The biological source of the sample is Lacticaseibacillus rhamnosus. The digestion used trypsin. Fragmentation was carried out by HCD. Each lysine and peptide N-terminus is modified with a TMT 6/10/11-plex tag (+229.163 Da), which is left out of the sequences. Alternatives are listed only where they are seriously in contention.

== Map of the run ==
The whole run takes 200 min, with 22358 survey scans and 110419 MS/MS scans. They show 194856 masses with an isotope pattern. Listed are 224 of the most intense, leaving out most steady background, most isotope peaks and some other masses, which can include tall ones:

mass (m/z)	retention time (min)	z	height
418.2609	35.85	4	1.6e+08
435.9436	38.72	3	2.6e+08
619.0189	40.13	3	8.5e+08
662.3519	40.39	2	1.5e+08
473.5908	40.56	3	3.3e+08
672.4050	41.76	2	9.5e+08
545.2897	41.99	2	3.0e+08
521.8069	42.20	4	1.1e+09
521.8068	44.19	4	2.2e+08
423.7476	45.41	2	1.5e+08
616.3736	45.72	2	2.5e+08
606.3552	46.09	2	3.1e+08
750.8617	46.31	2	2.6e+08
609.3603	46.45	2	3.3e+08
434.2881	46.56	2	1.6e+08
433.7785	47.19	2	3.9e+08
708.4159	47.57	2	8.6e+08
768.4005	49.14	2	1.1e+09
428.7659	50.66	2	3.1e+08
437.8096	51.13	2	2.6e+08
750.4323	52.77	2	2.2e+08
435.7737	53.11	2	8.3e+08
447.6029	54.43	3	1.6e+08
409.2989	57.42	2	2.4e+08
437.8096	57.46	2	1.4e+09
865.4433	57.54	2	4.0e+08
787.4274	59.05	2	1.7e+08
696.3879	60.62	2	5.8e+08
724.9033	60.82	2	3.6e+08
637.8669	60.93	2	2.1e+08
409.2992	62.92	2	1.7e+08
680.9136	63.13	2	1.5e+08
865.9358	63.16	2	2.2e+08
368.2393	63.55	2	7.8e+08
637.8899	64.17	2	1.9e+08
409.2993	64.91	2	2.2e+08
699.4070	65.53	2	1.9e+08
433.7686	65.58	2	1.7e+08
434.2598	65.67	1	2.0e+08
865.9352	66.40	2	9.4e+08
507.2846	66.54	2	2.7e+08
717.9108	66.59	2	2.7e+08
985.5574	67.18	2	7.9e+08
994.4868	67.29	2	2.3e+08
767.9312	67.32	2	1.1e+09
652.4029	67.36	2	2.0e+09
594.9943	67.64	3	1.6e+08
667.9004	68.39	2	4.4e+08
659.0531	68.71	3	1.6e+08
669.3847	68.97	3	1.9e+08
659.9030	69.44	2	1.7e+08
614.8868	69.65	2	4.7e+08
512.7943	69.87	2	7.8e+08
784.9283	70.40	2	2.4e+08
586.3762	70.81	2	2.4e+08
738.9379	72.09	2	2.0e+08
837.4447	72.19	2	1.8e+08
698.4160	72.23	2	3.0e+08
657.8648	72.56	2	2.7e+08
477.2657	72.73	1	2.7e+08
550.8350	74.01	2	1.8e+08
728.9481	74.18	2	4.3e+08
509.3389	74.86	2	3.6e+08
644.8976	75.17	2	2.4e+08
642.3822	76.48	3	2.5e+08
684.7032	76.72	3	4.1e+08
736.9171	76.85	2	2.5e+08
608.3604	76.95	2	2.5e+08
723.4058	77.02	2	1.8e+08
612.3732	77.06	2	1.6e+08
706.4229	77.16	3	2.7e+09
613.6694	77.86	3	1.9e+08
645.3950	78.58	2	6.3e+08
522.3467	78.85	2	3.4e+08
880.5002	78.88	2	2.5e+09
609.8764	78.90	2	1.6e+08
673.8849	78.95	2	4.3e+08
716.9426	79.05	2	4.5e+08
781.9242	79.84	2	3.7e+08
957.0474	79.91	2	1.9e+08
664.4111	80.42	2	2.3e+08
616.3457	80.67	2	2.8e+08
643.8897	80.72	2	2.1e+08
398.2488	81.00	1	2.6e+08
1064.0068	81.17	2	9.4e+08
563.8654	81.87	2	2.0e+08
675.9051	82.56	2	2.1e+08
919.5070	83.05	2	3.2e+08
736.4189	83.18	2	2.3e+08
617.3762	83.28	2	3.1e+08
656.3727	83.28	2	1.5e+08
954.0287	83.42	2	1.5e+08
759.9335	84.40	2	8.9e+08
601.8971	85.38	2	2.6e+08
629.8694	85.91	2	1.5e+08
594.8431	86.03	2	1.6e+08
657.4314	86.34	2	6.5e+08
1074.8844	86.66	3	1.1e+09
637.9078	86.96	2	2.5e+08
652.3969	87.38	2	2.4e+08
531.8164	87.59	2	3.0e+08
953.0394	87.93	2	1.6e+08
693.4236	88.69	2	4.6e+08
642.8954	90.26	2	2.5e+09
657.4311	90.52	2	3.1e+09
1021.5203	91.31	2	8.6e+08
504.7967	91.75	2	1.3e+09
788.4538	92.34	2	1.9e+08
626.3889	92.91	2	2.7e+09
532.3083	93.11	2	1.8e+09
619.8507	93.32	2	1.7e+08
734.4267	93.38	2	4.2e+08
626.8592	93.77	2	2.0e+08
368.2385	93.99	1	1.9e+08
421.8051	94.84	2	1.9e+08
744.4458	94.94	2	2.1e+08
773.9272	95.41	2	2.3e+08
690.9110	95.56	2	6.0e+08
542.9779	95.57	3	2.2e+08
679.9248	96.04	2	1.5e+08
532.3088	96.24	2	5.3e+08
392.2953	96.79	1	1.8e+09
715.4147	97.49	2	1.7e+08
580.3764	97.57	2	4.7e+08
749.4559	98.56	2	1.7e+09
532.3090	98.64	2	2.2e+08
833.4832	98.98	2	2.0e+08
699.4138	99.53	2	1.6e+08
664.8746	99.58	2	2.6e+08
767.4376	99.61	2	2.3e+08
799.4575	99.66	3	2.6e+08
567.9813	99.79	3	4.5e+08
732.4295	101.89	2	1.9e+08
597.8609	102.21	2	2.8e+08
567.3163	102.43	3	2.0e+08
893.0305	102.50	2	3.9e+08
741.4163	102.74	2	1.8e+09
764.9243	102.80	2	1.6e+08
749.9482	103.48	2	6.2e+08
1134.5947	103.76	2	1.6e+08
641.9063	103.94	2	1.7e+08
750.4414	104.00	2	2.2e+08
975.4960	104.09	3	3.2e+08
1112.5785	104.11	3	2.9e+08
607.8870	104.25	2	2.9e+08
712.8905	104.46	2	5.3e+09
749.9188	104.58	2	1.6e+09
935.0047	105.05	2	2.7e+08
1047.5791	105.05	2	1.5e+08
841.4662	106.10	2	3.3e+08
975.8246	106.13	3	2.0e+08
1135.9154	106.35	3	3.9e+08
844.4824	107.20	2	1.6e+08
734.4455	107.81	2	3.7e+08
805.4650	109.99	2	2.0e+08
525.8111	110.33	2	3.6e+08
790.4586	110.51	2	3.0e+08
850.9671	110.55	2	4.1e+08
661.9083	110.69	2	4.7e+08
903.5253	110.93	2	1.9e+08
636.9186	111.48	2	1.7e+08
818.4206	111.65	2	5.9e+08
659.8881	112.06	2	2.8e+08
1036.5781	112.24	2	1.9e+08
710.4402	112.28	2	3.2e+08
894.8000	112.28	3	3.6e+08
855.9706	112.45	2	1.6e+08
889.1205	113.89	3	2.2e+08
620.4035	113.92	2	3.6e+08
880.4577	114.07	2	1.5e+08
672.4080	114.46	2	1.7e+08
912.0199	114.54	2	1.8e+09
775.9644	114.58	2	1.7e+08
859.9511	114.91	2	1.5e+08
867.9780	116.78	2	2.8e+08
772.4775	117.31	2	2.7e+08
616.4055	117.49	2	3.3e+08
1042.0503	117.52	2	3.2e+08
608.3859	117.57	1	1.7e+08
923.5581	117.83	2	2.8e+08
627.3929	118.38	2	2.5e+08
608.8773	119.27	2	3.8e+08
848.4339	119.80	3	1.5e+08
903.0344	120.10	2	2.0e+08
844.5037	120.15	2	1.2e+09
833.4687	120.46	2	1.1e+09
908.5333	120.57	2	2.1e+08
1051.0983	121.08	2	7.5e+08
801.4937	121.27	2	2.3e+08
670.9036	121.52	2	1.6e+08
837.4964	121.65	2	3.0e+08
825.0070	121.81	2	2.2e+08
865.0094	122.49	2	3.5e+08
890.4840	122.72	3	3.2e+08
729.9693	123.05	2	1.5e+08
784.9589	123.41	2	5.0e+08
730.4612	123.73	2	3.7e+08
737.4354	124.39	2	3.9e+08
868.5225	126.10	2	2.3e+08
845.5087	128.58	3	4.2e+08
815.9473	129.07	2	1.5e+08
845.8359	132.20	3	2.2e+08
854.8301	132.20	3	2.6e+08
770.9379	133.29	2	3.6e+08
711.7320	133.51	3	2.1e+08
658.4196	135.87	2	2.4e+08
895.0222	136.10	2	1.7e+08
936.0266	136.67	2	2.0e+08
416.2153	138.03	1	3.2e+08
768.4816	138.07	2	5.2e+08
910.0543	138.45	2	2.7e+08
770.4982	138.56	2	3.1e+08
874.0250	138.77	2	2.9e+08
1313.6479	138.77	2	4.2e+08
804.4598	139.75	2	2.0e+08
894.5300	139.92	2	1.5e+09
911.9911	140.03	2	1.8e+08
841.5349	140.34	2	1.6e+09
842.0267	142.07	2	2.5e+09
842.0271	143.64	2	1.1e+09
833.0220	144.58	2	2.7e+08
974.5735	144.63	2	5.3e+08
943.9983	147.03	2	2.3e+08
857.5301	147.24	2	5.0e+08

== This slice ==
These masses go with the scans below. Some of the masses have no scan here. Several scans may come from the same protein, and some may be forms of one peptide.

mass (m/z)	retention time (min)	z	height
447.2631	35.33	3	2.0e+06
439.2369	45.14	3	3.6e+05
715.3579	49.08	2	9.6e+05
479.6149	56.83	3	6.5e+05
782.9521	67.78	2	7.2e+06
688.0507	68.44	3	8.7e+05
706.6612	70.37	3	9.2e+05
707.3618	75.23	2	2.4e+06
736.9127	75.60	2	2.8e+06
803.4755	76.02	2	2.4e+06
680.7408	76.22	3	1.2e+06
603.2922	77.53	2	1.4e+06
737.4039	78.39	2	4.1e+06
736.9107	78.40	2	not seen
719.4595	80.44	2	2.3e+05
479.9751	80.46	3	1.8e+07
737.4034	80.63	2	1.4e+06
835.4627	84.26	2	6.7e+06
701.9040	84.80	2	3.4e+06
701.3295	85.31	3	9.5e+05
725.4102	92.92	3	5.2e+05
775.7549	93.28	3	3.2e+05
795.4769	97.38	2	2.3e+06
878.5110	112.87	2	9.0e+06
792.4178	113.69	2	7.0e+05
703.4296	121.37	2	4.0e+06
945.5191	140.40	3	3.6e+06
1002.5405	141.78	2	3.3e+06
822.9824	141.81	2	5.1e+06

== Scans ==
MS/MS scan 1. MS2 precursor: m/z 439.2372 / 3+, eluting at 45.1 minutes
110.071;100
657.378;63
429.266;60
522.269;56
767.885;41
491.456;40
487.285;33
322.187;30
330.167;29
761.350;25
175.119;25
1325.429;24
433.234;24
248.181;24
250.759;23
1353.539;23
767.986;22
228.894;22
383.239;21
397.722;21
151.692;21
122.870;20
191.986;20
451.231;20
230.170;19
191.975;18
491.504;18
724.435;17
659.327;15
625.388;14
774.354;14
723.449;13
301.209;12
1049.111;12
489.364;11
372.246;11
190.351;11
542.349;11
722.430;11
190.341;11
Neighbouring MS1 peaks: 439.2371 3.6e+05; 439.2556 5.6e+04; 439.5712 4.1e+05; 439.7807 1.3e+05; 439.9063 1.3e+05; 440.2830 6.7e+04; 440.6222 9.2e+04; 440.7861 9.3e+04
Fragment annotation: 110.07 = imm H, 657.38 = b5, 429.27 = b3, 522.27 = y4, 322.19 = y2, 330.17 = y5^2+, 175.12 = y1, 397.72 = b6^2+, 451.23 = y3, 230.17 = intact tag, 659.33 = y5, 774.35 = y6, 301.21 = b1, 372.25 = b2, 542.35 = b4
Sequence: AAGIDHAEFR (confidence 0.99)

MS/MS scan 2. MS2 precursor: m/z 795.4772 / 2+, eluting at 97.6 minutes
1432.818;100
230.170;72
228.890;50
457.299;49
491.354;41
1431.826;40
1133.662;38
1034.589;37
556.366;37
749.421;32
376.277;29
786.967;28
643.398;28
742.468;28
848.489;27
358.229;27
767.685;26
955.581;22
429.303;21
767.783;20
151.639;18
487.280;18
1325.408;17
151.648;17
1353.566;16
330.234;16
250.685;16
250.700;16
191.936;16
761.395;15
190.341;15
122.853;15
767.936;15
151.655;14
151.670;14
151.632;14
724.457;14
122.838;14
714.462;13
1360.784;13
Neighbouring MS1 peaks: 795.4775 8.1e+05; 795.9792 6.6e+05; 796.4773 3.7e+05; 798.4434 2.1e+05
Fragment annotation: 230.17 = intact tag, 457.30 = b3, 1133.66 = y8, 1034.59 = y7, 556.37 = b4, 749.42 = y4, 376.28 = y1, 786.97 = parent-NH3^2+, 643.40 = b5, 742.47 = b6, 848.49 = y5, 358.23 = b2, 955.58 = b8, 429.30 = a3, 330.23 = a2, 724.46 = b6-H2O
Sequence: GAVVSVVNMQK (confidence 0.99)

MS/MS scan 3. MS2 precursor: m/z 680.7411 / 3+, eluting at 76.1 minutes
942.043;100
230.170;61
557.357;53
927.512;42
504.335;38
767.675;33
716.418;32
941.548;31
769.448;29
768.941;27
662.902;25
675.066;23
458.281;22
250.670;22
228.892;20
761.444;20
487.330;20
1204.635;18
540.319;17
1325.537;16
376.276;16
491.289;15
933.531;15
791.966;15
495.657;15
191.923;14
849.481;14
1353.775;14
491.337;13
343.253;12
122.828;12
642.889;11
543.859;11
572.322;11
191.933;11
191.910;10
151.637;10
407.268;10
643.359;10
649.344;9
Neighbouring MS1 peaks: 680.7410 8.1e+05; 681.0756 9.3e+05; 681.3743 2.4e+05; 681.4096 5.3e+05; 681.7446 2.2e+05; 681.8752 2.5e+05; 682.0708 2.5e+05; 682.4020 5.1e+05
Fragment annotation: 230.17 = intact tag, 557.36 = b6^2+, 927.51 = y6, 504.34 = y2, 716.42 = y4, 769.45 = b10^2+ iso1, 768.94 = b10^2+, 662.90 = b8^2+, 675.07 = parent-NH3^3+, 458.28 = b2, 376.28 = y1, 791.97 = y10^2+, 849.48 = y11^2+, 343.25 = b1, 642.89 = y7^2+, 572.32 = b3
Sequence: IDNIAKPNPDQK (confidence 0.98)

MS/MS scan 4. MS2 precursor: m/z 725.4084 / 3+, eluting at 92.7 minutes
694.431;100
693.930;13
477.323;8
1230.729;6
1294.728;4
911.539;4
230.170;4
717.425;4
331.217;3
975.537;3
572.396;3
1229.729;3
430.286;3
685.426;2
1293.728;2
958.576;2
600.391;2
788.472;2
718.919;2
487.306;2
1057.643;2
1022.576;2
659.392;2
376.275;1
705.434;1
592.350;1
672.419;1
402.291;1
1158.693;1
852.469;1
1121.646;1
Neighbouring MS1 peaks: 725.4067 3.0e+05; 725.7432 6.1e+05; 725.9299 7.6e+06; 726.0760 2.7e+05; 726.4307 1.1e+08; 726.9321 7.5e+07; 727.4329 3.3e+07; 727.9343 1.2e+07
Fragment annotation: 230.17 = intact tag, 958.58 = b7, 487.31 = y2-NH3, 376.28 = y1
Sequence: M(+15.99)IIAIGNDHIVTM(+15.99)QK (confidence 0.60) / something else (confidence 0.40)

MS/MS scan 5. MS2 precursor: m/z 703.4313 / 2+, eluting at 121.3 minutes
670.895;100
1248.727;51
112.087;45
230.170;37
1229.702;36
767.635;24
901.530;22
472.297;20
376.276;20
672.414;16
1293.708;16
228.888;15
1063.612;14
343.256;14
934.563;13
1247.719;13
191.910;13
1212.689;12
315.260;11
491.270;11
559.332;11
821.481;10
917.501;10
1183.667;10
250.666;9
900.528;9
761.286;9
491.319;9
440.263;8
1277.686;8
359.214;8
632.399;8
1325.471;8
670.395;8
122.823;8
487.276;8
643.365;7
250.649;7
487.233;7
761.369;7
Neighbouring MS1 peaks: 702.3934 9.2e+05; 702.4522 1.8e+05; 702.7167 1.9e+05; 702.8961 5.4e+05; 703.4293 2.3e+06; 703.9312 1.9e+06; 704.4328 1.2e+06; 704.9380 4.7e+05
Fragment annotation: 230.17 = intact tag, 472.30 = b2, 376.28 = y1, 672.41 = b4, 1063.61 = y7, 343.26 = b1, 934.56 = y6, 315.26 = a1, 821.48 = y5, 917.50 = b6, 359.21 = y4-NH3^2+
Sequence: IEISNMLK (confidence 0.99)

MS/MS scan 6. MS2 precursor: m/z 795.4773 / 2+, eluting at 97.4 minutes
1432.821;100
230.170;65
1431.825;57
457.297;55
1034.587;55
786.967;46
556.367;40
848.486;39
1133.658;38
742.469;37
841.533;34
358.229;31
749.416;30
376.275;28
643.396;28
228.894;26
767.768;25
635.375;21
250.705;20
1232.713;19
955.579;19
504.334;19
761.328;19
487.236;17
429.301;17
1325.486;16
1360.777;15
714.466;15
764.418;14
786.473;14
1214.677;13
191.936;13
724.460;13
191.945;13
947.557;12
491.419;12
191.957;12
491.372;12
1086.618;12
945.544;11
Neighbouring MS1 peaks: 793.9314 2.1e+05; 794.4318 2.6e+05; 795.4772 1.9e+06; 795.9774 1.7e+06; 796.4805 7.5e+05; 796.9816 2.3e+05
The same precursor as scan 2 and at about the same time. The peaks in common include scan 2's b5, b6, b8, y1, y4, y5, y7 and y8.
Fragment annotation: 230.17 = intact tag, 457.30 = b3, 1034.59 = y7, 786.97 = parent-NH3^2+, 556.37 = b4, 848.49 = y5, 1133.66 = y8, 742.47 = b6, 841.53 = b7, 358.23 = b2, 749.42 = y4, 376.28 = y1, 643.40 = b5, 635.38 = y3, 1232.71 = y9, 955.58 = b8, 504.33 = y2, 429.30 = a3, 714.47 = a6, 786.47 = parent-H2O^2+, 1214.68 = b10, 724.46 = b6-H2O, 947.56 = y6, 1086.62 = b9
Sequence: GAVVSVVNMQK (confidence 0.99)

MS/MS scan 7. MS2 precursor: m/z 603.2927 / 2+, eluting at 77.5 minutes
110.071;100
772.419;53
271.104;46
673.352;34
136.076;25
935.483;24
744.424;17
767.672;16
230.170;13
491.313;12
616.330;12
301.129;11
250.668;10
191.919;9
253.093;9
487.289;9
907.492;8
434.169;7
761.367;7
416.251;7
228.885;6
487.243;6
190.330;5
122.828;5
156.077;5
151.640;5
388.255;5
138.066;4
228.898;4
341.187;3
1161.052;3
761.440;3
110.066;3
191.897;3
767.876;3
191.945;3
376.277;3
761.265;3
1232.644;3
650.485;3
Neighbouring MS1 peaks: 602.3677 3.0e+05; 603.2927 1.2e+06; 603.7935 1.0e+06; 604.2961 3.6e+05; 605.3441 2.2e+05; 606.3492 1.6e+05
Fragment annotation: 110.07 = imm H, 772.42 = b5, 271.10 = y2, 673.35 = b4, 136.08 = imm Y, 935.48 = b6, 744.42 = a5, 230.17 = intact tag, 616.33 = b3, 301.13 = internal YH, 253.09 = y2-H2O, 487.29 = b2, 907.49 = a6, 434.17 = y3, 416.25 = b1, 388.26 = a1
Sequence: WAEGVYHD (confidence 0.99)

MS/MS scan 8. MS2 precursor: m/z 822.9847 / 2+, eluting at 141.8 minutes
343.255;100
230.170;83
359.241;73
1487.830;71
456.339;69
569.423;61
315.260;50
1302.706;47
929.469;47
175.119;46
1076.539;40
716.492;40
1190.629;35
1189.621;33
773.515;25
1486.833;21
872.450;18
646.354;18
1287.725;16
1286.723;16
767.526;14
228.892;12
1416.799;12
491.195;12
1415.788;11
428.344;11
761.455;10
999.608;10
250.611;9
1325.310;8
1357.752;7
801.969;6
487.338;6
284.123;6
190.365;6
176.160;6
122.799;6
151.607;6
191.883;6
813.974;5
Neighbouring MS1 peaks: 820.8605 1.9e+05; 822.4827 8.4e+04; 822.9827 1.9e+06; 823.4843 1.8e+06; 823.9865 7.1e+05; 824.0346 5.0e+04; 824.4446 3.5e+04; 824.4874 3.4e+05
Fragment annotation: 343.26 = b1, 230.17 = intact tag, 359.24 = y3, 456.34 = b2, 569.42 = b3, 315.26 = a1, 1302.71 = y12, 929.47 = y9, 175.12 = y1, 1076.54 = y10, 716.49 = b4, 1190.63 = y11 iso1, 1189.62 = y11, 773.52 = b5, 872.45 = y8, 646.35 = y6, 1287.73 = b10 iso1, 1286.72 = b10, 428.34 = a2, 999.61 = b7, 1357.75 = b11, 284.12 = internal GPE, 813.97 = parent-H2O^2+
Sequence: IILFGPEATDALR (confidence 0.99)

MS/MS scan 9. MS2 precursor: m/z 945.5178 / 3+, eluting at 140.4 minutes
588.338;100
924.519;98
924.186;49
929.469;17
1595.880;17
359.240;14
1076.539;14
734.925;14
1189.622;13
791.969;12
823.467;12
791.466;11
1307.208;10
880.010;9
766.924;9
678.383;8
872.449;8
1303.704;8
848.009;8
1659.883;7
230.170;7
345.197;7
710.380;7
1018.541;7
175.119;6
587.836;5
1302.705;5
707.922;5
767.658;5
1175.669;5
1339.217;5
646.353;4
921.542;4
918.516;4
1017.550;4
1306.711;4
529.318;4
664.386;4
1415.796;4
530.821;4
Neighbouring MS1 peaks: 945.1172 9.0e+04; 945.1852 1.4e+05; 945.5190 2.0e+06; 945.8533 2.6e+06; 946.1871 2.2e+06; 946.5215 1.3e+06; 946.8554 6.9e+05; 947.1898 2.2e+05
Against scan 8, the neutral mass is about 1189.58 Da heavier. Shared peaks include that scan's y1, y3, y6, y8, y9, y10, y11 and y12.
Fragment annotation: 588.34 = b7^2+, 924.52 = parent-CH4SO^3+ iso1, 924.19 = parent-CH4SO^3+, 929.47 = y9, 1595.88 = y15-CH4SO, 359.24 = y3, 1076.54 = y10, 1189.62 = y11, 823.47 = b11^2+, 880.01 = b12^2+, 766.92 = b10^2+, 872.45 = y8, 1659.88 = y15, 230.17 = intact tag, 345.20 = b1, 710.38 = b9^2+, 175.12 = y1, 1302.71 = y12, 1175.67 = b7, 646.35 = y6, 529.32 = b3, 1415.80 = y13, 530.82 = b6^2+
Sequence: DALSSKDPM(+15.99)IILFGPEATDALR (confidence 0.99)

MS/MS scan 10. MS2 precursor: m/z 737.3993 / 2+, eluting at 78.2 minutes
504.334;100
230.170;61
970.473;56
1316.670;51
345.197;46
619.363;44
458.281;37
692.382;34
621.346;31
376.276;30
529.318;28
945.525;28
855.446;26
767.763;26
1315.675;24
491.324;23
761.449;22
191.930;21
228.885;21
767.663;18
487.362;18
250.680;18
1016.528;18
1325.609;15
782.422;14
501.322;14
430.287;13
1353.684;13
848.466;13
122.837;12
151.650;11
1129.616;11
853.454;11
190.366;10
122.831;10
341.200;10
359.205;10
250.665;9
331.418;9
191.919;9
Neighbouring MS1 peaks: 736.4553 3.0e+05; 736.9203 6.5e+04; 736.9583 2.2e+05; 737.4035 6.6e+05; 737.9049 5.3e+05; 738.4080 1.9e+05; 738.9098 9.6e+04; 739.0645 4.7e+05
Fragment annotation: 504.33 = y3, 230.17 = intact tag, 970.47 = b6, 345.20 = b1, 619.36 = y4, 458.28 = b2, 692.38 = b4, 621.35 = b3, 376.28 = y1, 855.45 = b5, 1016.53 = y7, 782.42 = y5, 430.29 = a2, 1129.62 = y8, 853.45 = y6
Sequence: DIYAYN(+0.98)GAK (confidence 0.90)

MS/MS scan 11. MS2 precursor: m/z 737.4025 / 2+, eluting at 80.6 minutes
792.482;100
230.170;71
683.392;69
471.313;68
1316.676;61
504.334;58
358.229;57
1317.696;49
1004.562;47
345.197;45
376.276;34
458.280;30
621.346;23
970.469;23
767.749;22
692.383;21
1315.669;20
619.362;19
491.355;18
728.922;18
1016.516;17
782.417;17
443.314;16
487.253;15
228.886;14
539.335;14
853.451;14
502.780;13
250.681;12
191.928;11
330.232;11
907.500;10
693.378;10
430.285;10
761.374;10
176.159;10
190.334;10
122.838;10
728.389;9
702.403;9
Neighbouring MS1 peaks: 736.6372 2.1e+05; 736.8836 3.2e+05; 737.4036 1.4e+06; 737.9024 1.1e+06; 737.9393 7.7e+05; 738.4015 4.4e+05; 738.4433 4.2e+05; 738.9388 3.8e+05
Same precursor as scan 10, but 2 min later. The peaks in common include scan 10's b4, b6, y1, y3, y4, y5, y6 and y7.
Fragment annotation: 230.17 = intact tag, 504.33 = y3, 345.20 = b1, 376.28 = y1, 458.28 = b2, 621.35 = b3, 970.47 = b6, 692.38 = b4, 619.36 = y4, 1016.52 = y7, 782.42 = y5, 853.45 = y6, 430.29 = a2, 728.39 = parent-H2O^2+
Sequence: DIYAYN(+0.98)GAK (confidence 0.99)

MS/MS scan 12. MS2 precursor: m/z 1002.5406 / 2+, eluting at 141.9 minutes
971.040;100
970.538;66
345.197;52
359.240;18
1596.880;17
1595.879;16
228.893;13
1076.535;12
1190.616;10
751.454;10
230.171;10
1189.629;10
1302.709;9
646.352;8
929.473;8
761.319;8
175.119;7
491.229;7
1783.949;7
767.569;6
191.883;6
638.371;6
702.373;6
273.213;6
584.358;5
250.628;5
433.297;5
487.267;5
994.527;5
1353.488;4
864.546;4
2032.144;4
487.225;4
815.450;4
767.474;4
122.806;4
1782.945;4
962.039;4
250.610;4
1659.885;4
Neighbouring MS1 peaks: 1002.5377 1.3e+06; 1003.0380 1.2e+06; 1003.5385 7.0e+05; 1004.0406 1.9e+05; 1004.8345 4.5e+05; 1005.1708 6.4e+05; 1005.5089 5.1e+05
Against scan 9, the neutral mass is about 830.46 Da lighter. Recurring here: that scan's y1, y3, y6, y9, y10, y11, y12 and y15.
Fragment annotation: 971.04 = parent-CH4SO^2+ iso1, 970.54 = parent-CH4SO^2+, 345.20 = b1, 359.24 = y3, 1596.88 = y15-CH4SO iso1, 1595.88 = y15-CH4SO, 1076.54 = y10, 751.45 = b5-CH4SO, 230.17 = intact tag, 1189.63 = y11, 1302.71 = y12, 646.35 = y6, 929.47 = y9, 175.12 = y1, 638.37 = b4-CH4SO, 702.37 = b4, 864.55 = b6-CH4SO, 815.45 = b5, 1659.89 = y15
Sequence: DPM(+15.99)IILFGPEATDALR (confidence 0.99)

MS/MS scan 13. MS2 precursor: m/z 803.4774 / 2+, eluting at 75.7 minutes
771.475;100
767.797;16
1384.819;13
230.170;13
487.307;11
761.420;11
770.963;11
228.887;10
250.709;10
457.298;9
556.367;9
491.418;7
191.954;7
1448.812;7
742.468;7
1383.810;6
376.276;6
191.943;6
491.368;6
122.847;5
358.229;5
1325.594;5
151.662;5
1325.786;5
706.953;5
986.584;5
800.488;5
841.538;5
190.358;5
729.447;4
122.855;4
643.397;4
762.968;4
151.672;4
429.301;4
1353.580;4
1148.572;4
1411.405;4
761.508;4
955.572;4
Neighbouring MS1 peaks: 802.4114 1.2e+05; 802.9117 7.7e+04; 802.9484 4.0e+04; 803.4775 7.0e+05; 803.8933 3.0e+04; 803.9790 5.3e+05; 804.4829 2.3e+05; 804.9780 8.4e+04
Relative to scan 6, the neutral mass is about 16.00 Da heavier. Recurring here: scan 6's b2, b3, b4, b5, b6, b7, b8 and y1.
Fragment annotation: 771.48 = parent-CH4SO^2+, 230.17 = intact tag, 487.31 = y2-NH3, 457.30 = b3, 556.37 = b4, 742.47 = b6, 376.28 = y1, 358.23 = b2, 986.58 = y7-CH4SO, 800.49 = y5-CH4SO, 841.54 = b7, 643.40 = b5, 429.30 = a3, 955.57 = b8
Sequence: GAVVSVVNM(+15.99)QK (confidence 0.99)

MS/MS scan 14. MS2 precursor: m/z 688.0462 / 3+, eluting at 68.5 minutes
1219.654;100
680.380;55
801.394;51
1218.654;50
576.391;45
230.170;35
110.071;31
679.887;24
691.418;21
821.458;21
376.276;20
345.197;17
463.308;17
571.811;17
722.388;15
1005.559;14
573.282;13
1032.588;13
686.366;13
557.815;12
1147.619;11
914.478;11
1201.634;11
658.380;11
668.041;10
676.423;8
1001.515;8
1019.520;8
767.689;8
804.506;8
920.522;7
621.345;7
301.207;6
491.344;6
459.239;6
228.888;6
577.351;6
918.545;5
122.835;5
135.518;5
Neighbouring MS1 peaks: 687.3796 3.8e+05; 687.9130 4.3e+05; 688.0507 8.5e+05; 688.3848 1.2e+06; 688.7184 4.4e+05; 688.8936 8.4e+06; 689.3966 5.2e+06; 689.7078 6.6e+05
Fragment annotation: 230.17 = intact tag, 110.07 = imm H, 821.46 = y6, 376.28 = y1, 571.81 = b8^2+, 722.39 = y5, 1005.56 = b7, 676.42 = b4, 920.52 = y7, 621.35 = b9^2+, 301.21 = b1, 577.35 = b3
Sequence: AYIVTNNHVVSGSDK (confidence 0.90)
Probably co-isolated: DNNIDLSK (2+), giving 459.24 = b2, 463.31 = y2, 573.28 = b3, 576.39 = y3, 686.37 = b4, 691.42 = y4, 801.39 = b5, 804.51 = y5, 914.48 = b6, 918.55 = y6, 1001.52 = b7, 1032.59 = y7

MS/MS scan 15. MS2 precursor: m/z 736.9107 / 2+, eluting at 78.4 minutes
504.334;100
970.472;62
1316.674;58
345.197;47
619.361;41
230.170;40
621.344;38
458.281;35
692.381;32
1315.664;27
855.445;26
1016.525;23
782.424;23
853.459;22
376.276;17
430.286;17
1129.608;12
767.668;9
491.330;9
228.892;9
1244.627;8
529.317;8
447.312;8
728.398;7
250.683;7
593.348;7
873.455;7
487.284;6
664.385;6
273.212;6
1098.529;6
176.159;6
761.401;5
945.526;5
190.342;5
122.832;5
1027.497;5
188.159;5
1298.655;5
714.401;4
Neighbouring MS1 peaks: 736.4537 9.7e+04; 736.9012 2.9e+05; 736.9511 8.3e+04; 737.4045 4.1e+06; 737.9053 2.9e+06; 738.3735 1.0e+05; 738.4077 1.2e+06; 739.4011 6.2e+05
Compared with scan 10, the neutral mass is about 0.98 Da lighter. The peaks in common include that scan's b1, b2, b3, b4, b5, y1 and y3.
Fragment annotation: 504.33 = y3, 345.20 = b1, 230.17 = intact tag, 621.34 = b3, 458.28 = b2, 692.38 = b4, 855.45 = b5, 376.28 = y1, 430.29 = a2, 447.31 = y2, 728.40 = parent-NH3^2+, 593.35 = a3, 664.39 = a4
Sequence: DIYAYNGAK (confidence 0.99)

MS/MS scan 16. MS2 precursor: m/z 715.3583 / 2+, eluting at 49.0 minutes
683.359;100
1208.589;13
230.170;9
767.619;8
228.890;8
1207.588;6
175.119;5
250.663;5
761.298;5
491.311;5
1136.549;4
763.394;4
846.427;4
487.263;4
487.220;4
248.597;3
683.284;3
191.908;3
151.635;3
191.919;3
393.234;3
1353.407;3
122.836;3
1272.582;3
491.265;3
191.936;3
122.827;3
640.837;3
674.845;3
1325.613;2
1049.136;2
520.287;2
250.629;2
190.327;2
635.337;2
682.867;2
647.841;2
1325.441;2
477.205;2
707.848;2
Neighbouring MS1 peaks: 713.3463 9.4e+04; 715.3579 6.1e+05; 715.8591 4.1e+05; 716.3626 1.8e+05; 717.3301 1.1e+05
Fragment annotation: 683.36 = parent-CH4SO^2+, 230.17 = intact tag, 175.12 = y1, 1136.55 = b7-H2O, 763.39 = b4, 846.43 = b5-CH4SO, 393.23 = b1, 520.29 = y4, 635.34 = b3
Sequence: YQNQM(+15.99)PFTR (confidence 0.90)

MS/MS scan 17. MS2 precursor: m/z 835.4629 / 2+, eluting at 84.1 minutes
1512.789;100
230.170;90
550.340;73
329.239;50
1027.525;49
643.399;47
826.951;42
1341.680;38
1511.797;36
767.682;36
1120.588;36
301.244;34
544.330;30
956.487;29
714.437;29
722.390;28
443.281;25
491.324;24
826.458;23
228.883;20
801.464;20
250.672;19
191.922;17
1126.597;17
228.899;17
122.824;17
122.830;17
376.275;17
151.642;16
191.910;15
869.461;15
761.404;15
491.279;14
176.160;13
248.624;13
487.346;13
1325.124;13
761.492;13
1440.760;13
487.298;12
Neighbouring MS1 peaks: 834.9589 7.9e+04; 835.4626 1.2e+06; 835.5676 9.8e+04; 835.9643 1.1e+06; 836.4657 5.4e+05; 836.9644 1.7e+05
Fragment annotation: 230.17 = intact tag, 550.34 = y3, 329.24 = b1, 1027.53 = y8, 643.40 = b4, 826.95 = parent-NH3^2+, 1341.68 = y11, 1120.59 = b9, 301.24 = a1, 544.33 = b3, 956.49 = y7, 714.44 = b5, 722.39 = y5, 443.28 = b2, 826.46 = parent-H2O^2+, 801.46 = b6, 1126.60 = y9, 376.28 = y1, 869.46 = y6
Sequence: VNTVASFGDSSK (confidence 0.99)

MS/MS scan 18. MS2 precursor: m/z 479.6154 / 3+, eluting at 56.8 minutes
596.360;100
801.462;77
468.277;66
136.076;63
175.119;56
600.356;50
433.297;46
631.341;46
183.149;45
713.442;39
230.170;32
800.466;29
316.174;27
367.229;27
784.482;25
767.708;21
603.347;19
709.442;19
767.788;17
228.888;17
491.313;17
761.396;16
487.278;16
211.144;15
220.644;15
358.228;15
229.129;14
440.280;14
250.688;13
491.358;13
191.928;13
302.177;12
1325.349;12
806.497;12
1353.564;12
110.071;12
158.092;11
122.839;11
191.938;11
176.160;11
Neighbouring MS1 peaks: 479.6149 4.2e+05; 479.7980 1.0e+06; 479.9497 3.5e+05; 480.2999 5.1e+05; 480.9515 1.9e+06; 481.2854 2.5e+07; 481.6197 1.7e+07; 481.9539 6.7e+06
Fragment annotation: 596.36 = y3, 468.28 = b2, 136.08 = imm Y, 433.30 = y2, 631.34 = b3, 230.17 = intact tag, 316.17 = b3^2+, 603.35 = a3, 709.44 = y4, 440.28 = a2, 806.50 = y5, 110.07 = imm H
Sequence: THYPIYGK (confidence 0.98)

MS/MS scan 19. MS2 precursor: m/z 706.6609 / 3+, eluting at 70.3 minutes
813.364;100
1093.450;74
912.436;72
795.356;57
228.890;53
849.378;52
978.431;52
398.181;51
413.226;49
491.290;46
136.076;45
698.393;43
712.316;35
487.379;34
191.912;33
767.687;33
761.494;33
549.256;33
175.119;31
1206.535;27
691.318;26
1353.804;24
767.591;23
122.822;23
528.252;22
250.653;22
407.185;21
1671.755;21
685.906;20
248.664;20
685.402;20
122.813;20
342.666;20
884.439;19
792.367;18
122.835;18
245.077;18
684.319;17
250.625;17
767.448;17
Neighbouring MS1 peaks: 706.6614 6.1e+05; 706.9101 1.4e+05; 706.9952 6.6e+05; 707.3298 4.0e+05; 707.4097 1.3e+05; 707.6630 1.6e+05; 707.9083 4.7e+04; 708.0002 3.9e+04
Fragment annotation: 813.36 = b5, 1093.45 = y9, 912.44 = b6, 795.36 = b5-H2O, 849.38 = y7, 978.43 = y8, 413.23 = y3, 136.08 = imm Y, 712.32 = b4, 549.26 = b3, 175.12 = y1, 1206.54 = y10, 691.32 = y5, 528.25 = y4, 884.44 = a6, 792.37 = y6, 245.08 = internal DE, 684.32 = a4
Sequence: DM(+15.99)GYTVIDEGTYDTHR (confidence 0.99)

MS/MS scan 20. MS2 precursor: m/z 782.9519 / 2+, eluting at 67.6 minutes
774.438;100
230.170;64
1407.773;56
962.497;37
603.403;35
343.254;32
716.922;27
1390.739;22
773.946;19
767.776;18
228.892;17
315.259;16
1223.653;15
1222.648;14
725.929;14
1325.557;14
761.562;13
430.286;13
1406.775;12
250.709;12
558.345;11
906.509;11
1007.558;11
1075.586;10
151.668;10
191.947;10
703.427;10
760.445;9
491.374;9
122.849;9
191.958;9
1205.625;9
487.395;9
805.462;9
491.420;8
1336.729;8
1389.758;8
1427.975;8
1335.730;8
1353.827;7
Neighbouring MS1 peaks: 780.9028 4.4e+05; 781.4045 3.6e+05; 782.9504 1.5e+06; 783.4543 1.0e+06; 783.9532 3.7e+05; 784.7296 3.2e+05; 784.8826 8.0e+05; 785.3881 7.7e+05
Fragment annotation: 774.44 = parent-NH3^2+, 230.17 = intact tag, 962.50 = b7, 603.40 = y3, 343.25 = b1, 716.92 = b9^2+, 773.95 = parent-H2O^2+, 315.26 = a1, 1223.65 = y9 iso1, 1222.65 = y9, 430.29 = b2, 558.35 = b3, 906.51 = y6, 1007.56 = y7, 1075.59 = b8, 760.45 = b5, 1205.63 = y9-NH3, 805.46 = y5
Sequence: LSQTTSDLKN (confidence 0.99)

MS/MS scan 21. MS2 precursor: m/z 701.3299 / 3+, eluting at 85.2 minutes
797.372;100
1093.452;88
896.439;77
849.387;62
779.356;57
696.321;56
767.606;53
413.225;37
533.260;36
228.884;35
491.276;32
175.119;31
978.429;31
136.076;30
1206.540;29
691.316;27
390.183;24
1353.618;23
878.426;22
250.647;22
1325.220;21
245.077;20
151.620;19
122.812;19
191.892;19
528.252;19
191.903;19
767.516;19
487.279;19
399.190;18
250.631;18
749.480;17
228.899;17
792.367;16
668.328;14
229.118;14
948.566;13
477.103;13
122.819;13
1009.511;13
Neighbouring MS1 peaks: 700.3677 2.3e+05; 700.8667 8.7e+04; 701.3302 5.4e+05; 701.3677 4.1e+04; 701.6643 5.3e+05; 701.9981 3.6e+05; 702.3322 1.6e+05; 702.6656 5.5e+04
Against scan 19, the neutral mass is about 15.99 Da lighter. Recurring here: scan 19's y3, y4, y5, y6, y7, y8, y9 and y10. Moved by the same mass: that scan's b3 to 533.26, b4 to 696.32, b5 to 797.37, b6 to 896.44.
Fragment annotation: 797.37 = b5, 1093.45 = y9, 896.44 = b6, 849.39 = y7, 779.36 = b5-H2O, 696.32 = b4, 413.23 = y3, 533.26 = b3, 175.12 = y1, 978.43 = y8, 136.08 = imm Y, 1206.54 = y10, 691.32 = y5, 878.43 = b6-H2O, 245.08 = internal DE, 528.25 = y4, 792.37 = y6, 668.33 = a4, 229.12 = internal ID
Sequence: DMGYTVIDEGTYDTHR (confidence 0.99)

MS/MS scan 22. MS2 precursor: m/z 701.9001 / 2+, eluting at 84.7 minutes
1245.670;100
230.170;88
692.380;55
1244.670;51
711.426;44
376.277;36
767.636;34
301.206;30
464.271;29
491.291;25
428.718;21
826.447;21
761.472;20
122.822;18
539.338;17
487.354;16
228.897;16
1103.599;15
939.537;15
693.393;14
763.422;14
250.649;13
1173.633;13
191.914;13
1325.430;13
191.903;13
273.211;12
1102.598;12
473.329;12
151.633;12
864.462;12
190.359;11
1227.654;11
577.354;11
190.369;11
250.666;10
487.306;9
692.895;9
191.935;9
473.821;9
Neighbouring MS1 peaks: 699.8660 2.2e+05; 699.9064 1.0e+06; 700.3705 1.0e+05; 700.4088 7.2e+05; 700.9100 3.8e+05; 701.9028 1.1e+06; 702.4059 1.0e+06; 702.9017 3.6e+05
Fragment annotation: 230.17 = intact tag, 692.38 = b4, 711.43 = y4, 376.28 = y1, 301.21 = b1, 464.27 = b2, 826.45 = y5, 539.34 = y2, 1103.60 = y7 iso1, 939.54 = y6, 693.39 = parent-NH3^2+, 763.42 = b5, 273.21 = a1, 1102.60 = y7, 864.46 = b6, 577.35 = b3, 692.90 = parent-H2O^2+
Sequence: AYLDATYK (confidence 0.99)

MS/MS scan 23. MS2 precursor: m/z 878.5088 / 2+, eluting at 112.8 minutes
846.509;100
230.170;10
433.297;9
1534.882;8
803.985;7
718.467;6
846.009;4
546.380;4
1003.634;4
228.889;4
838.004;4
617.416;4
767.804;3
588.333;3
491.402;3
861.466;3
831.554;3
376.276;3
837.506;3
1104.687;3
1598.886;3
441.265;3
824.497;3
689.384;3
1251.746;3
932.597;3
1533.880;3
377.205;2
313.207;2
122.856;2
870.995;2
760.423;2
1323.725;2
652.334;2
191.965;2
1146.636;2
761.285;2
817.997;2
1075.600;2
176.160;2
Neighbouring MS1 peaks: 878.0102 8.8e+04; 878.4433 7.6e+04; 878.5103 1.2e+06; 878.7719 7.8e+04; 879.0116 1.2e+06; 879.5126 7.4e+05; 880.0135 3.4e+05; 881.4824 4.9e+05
Fragment annotation: 846.51 = parent-CH4SO^2+, 230.17 = intact tag, 433.30 = y2, 718.47 = y5, 546.38 = y3, 1003.63 = y8, 617.42 = y4, 588.33 = b3-CH4SO, 861.47 = b6-CH4SO, 831.55 = y6, 376.28 = y1, 1104.69 = y9, 441.27 = b2-CH4SO, 689.38 = b4-CH4SO, 1251.75 = y10, 932.60 = y7, 377.21 = b1, 760.42 = b5-CH4SO, 1323.73 = b10, 652.33 = b3, 1146.64 = b9-CH4SO, 1075.60 = b8-CH4SO
Sequence: M(+15.99)QFTATITAIGK (confidence 0.99)

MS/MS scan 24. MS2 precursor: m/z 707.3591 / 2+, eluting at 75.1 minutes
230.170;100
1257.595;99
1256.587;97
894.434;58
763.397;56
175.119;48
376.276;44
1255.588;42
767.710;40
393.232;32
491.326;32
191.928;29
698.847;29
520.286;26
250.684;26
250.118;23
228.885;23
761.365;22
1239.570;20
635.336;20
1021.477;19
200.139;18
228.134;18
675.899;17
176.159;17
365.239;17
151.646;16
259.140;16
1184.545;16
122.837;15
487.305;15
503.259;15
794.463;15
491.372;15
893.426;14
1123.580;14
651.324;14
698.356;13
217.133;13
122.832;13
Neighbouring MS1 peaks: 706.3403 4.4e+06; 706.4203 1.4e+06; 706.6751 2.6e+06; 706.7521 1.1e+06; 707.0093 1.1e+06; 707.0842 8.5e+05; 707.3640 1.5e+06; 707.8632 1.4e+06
Against scan 16, the neutral mass is about 16.00 Da lighter. Shared peaks include scan 16's b1, b3, b4, y1 and y4.
Fragment annotation: 230.17 = intact tag, 894.43 = b5, 763.40 = b4, 175.12 = y1, 393.23 = b1, 698.85 = parent-NH3^2+, 520.29 = y4, 761.37 = y6-H2O, 635.34 = b3, 1021.48 = y8, 365.24 = a1, 259.14 = y2-NH3, 503.26 = y4-NH3, 893.43 = y7, 651.32 = y5, 698.36 = parent-H2O^2+
Sequence: YQNQMPFTR (confidence 0.99)

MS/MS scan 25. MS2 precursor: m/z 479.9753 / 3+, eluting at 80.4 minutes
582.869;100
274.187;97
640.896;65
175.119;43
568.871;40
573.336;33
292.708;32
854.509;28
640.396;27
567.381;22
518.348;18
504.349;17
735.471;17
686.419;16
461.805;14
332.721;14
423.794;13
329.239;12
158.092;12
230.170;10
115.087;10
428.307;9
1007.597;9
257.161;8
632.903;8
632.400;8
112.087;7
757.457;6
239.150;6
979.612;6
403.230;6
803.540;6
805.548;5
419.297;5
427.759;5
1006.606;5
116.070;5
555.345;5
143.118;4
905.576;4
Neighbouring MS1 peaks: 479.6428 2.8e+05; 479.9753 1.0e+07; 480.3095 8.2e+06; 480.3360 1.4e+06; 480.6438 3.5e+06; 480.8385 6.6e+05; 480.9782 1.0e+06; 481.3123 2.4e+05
Fragment annotation: 582.87 = b9^2+, 274.19 = y2, 175.12 = y1, 573.34 = y5, 292.71 = b3^2+, 854.51 = y8, 567.38 = b3-NH3, 518.35 = b8^2+, 735.47 = b5-NH3, 686.42 = y6, 461.81 = b7^2+, 332.72 = b4-NH3^2+, 329.24 = b1, 158.09 = y1-NH3, 230.17 = intact tag, 428.31 = b2, 257.16 = y2-NH3, 632.90 = b10^2+ iso1, 632.40 = b10^2+, 112.09 = imm R-NH3, 757.46 = y7, 403.23 = y3, 427.76 = y8^2+, 555.35 = y10^2+, 905.58 = b7-NH3
Sequence: VVRPALGIEVR (confidence 0.99)

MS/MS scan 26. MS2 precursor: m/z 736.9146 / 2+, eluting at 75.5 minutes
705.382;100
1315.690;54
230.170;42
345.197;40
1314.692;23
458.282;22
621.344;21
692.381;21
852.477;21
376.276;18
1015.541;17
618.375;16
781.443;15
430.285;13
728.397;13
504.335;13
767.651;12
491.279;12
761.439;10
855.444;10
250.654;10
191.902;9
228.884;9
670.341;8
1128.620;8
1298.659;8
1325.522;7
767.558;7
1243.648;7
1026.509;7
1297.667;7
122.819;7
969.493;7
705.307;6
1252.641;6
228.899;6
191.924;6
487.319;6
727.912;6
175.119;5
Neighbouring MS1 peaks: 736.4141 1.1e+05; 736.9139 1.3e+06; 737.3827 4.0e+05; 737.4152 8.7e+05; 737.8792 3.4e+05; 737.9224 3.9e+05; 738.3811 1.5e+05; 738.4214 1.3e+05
The same precursor as scan 15, but 3 min earlier. Recurring here: scan 15's b1, b2, b3, b4, b5, y1 and y3.
Fragment annotation: 230.17 = intact tag, 345.20 = b1, 458.28 = b2, 621.34 = b3, 692.38 = b4, 852.48 = y6, 376.28 = y1, 1015.54 = y7, 618.38 = y4, 781.44 = y5, 430.29 = a2, 728.40 = parent-NH3^2+, 504.34 = y3, 855.44 = b5, 1128.62 = y8, 1026.51 = b7, 969.49 = b6, 727.91 = parent-H2O^2+
Sequence: DIYAYNGAK (confidence 0.99)

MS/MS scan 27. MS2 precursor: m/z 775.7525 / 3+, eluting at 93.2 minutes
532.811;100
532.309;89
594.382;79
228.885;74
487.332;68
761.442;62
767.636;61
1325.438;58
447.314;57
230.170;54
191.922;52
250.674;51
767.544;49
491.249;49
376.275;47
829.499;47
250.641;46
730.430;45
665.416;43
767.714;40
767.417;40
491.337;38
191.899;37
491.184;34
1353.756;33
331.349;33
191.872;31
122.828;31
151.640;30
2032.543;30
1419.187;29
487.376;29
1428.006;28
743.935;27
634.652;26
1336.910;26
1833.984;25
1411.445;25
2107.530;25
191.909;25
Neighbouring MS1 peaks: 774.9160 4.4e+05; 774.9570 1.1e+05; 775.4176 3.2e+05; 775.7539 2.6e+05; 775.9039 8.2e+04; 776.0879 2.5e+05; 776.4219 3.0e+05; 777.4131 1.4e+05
Fragment annotation: 594.38 = y3, 447.31 = y2, 230.17 = intact tag, 376.28 = y1, 829.50 = b6, 730.43 = b5, 665.42 = y4
Sequence: ISNVSVNQSSASEQAFAK (confidence 0.90)

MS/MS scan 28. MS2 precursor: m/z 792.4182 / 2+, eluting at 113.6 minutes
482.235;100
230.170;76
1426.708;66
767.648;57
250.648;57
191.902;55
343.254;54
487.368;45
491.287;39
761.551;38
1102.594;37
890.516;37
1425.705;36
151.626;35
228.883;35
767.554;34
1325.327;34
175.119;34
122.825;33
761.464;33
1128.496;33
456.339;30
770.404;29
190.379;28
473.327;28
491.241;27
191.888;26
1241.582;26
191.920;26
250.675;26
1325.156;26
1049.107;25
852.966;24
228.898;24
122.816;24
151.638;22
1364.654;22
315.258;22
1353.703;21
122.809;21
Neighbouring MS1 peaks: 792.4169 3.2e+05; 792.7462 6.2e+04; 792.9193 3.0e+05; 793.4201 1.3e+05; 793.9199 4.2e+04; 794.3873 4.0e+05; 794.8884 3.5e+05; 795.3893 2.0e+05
Fragment annotation: 482.24 = y4, 230.17 = intact tag, 343.25 = b1, 1102.59 = b8, 890.52 = b6, 175.12 = y1, 1128.50 = y10, 456.34 = b2, 1241.58 = y11, 315.26 = a1
Sequence: LIGEFTPDSGYR (confidence 0.90)

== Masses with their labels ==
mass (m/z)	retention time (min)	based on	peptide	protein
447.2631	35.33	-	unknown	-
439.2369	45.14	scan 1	AAGIDHAEFR	LacI family DNA-binding transcriptional regulator (A0AAP8J0B1)
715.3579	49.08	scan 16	YQNQM(+15.99)PFTR	DNA-directed RNA polymerase subunit delta (A0AAX0K526)
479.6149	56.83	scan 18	THYPIYGK	lacB
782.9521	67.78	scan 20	LSQTTSDLKN	PDZ domain-containing protein (A0AAP8J267)
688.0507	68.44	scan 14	AYIVTNNHVVSGSDK	PDZ domain-containing protein (A0AAP8J267)
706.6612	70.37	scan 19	DM(+15.99)GYTVIDEGTYDTHR	lacB
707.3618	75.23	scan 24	YQNQMPFTR	DNA-directed RNA polymerase subunit delta (A0AAX0K526)
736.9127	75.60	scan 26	DIYAYNGAK	DNA-directed RNA polymerase subunit delta (A0AAX0K526)
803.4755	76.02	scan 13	GAVVSVVNM(+15.99)QK	PDZ domain-containing protein (A0AAP8J267)
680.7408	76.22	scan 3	IDNIAKPNPDQK	lacB
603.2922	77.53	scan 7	WAEGVYHD	lacB
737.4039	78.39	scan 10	DIYAYN(+0.98)GAK	DNA-directed RNA polymerase subunit delta (A0AAX0K526)
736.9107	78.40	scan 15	DIYAYNGAK	DNA-directed RNA polymerase subunit delta (A0AAX0K526)
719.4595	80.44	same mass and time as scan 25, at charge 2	VVRPALGIEVR	PDZ domain-containing protein (A0AAP8J267)
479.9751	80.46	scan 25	VVRPALGIEVR	PDZ domain-containing protein (A0AAP8J267)
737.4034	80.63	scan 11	DIYAYN(+0.98)GAK	DNA-directed RNA polymerase subunit delta (A0AAX0K526)
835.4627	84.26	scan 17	VNTVASFGDSSK	PDZ domain-containing protein (A0AAP8J267)
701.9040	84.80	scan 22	AYLDATYK	lacB
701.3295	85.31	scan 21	DMGYTVIDEGTYDTHR	lacB
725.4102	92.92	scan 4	M(+15.99)IIAIGNDHIVTM(+15.99)QK (uncertain)	lacB, if the peptide is right
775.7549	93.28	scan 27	ISNVSVNQSSASEQAFAK	PDZ domain-containing protein (A0AAP8J267)
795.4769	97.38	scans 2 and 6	GAVVSVVNMQK	PDZ domain-containing protein (A0AAP8J267)
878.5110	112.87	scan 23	M(+15.99)QFTATITAIGK	PTS sorbitol transporter subunit IIA (A0AAP7FZJ5)
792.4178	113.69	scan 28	LIGEFTPDSGYR	LacI family DNA-binding transcriptional regulator (A0AAP8J0B1)
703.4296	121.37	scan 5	IEISNMLK	lacB
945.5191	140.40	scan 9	DALSSKDPM(+15.99)IILFGPEATDALR	PTS sorbitol transporter subunit IIA (A0AAP7FZJ5)
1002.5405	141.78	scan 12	DPM(+15.99)IILFGPEATDALR	PTS sorbitol transporter subunit IIA (A0AAP7FZJ5)
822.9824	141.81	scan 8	IILFGPEATDALR	PTS sorbitol transporter subunit IIA (A0AAP7FZJ5)

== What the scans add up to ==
- Scans 1 and 28: 2 peptides of LacI family DNA-binding transcriptional regulator (CYJ91_09500, A0AAP8J0B1). These scans cover residues 204-225 of its 331 residues.
- Scans 2, 6, 13, 14, 17, 20, 25 and 27: 6 peptides of PDZ domain-containing protein (CYJ91_07000, A0AAP8J267). These scans cover residues 75-92, 95-105, 158-172, 206-217, 335-345 and 435-444 of its 444 residues.
- Scans 3, 5, 7, 18, 19, 21 and 22: 6 peptides of Galactose-6-phosphate isomerase (lacB, A0A0E3CR49). These scans cover residues 16-47, 122-129, 141-152 and 165-172 of its 172 residues. Scan 4 may belong here too.
- Scans 8, 9, 12 and 23: 4 peptides of PTS sorbitol transporter subunit IIA (BWR10_04070, A0AAP7FZJ5). These scans cover residues 1-34 of its 124 residues.
- Scans 10, 11, 15, 16, 24 and 26: 2 peptides of DNA-directed RNA polymerase subunit delta (BWR10_02105, A0AAX0K526). These scans cover residues 133-141 and 222-230 of its 278 residues.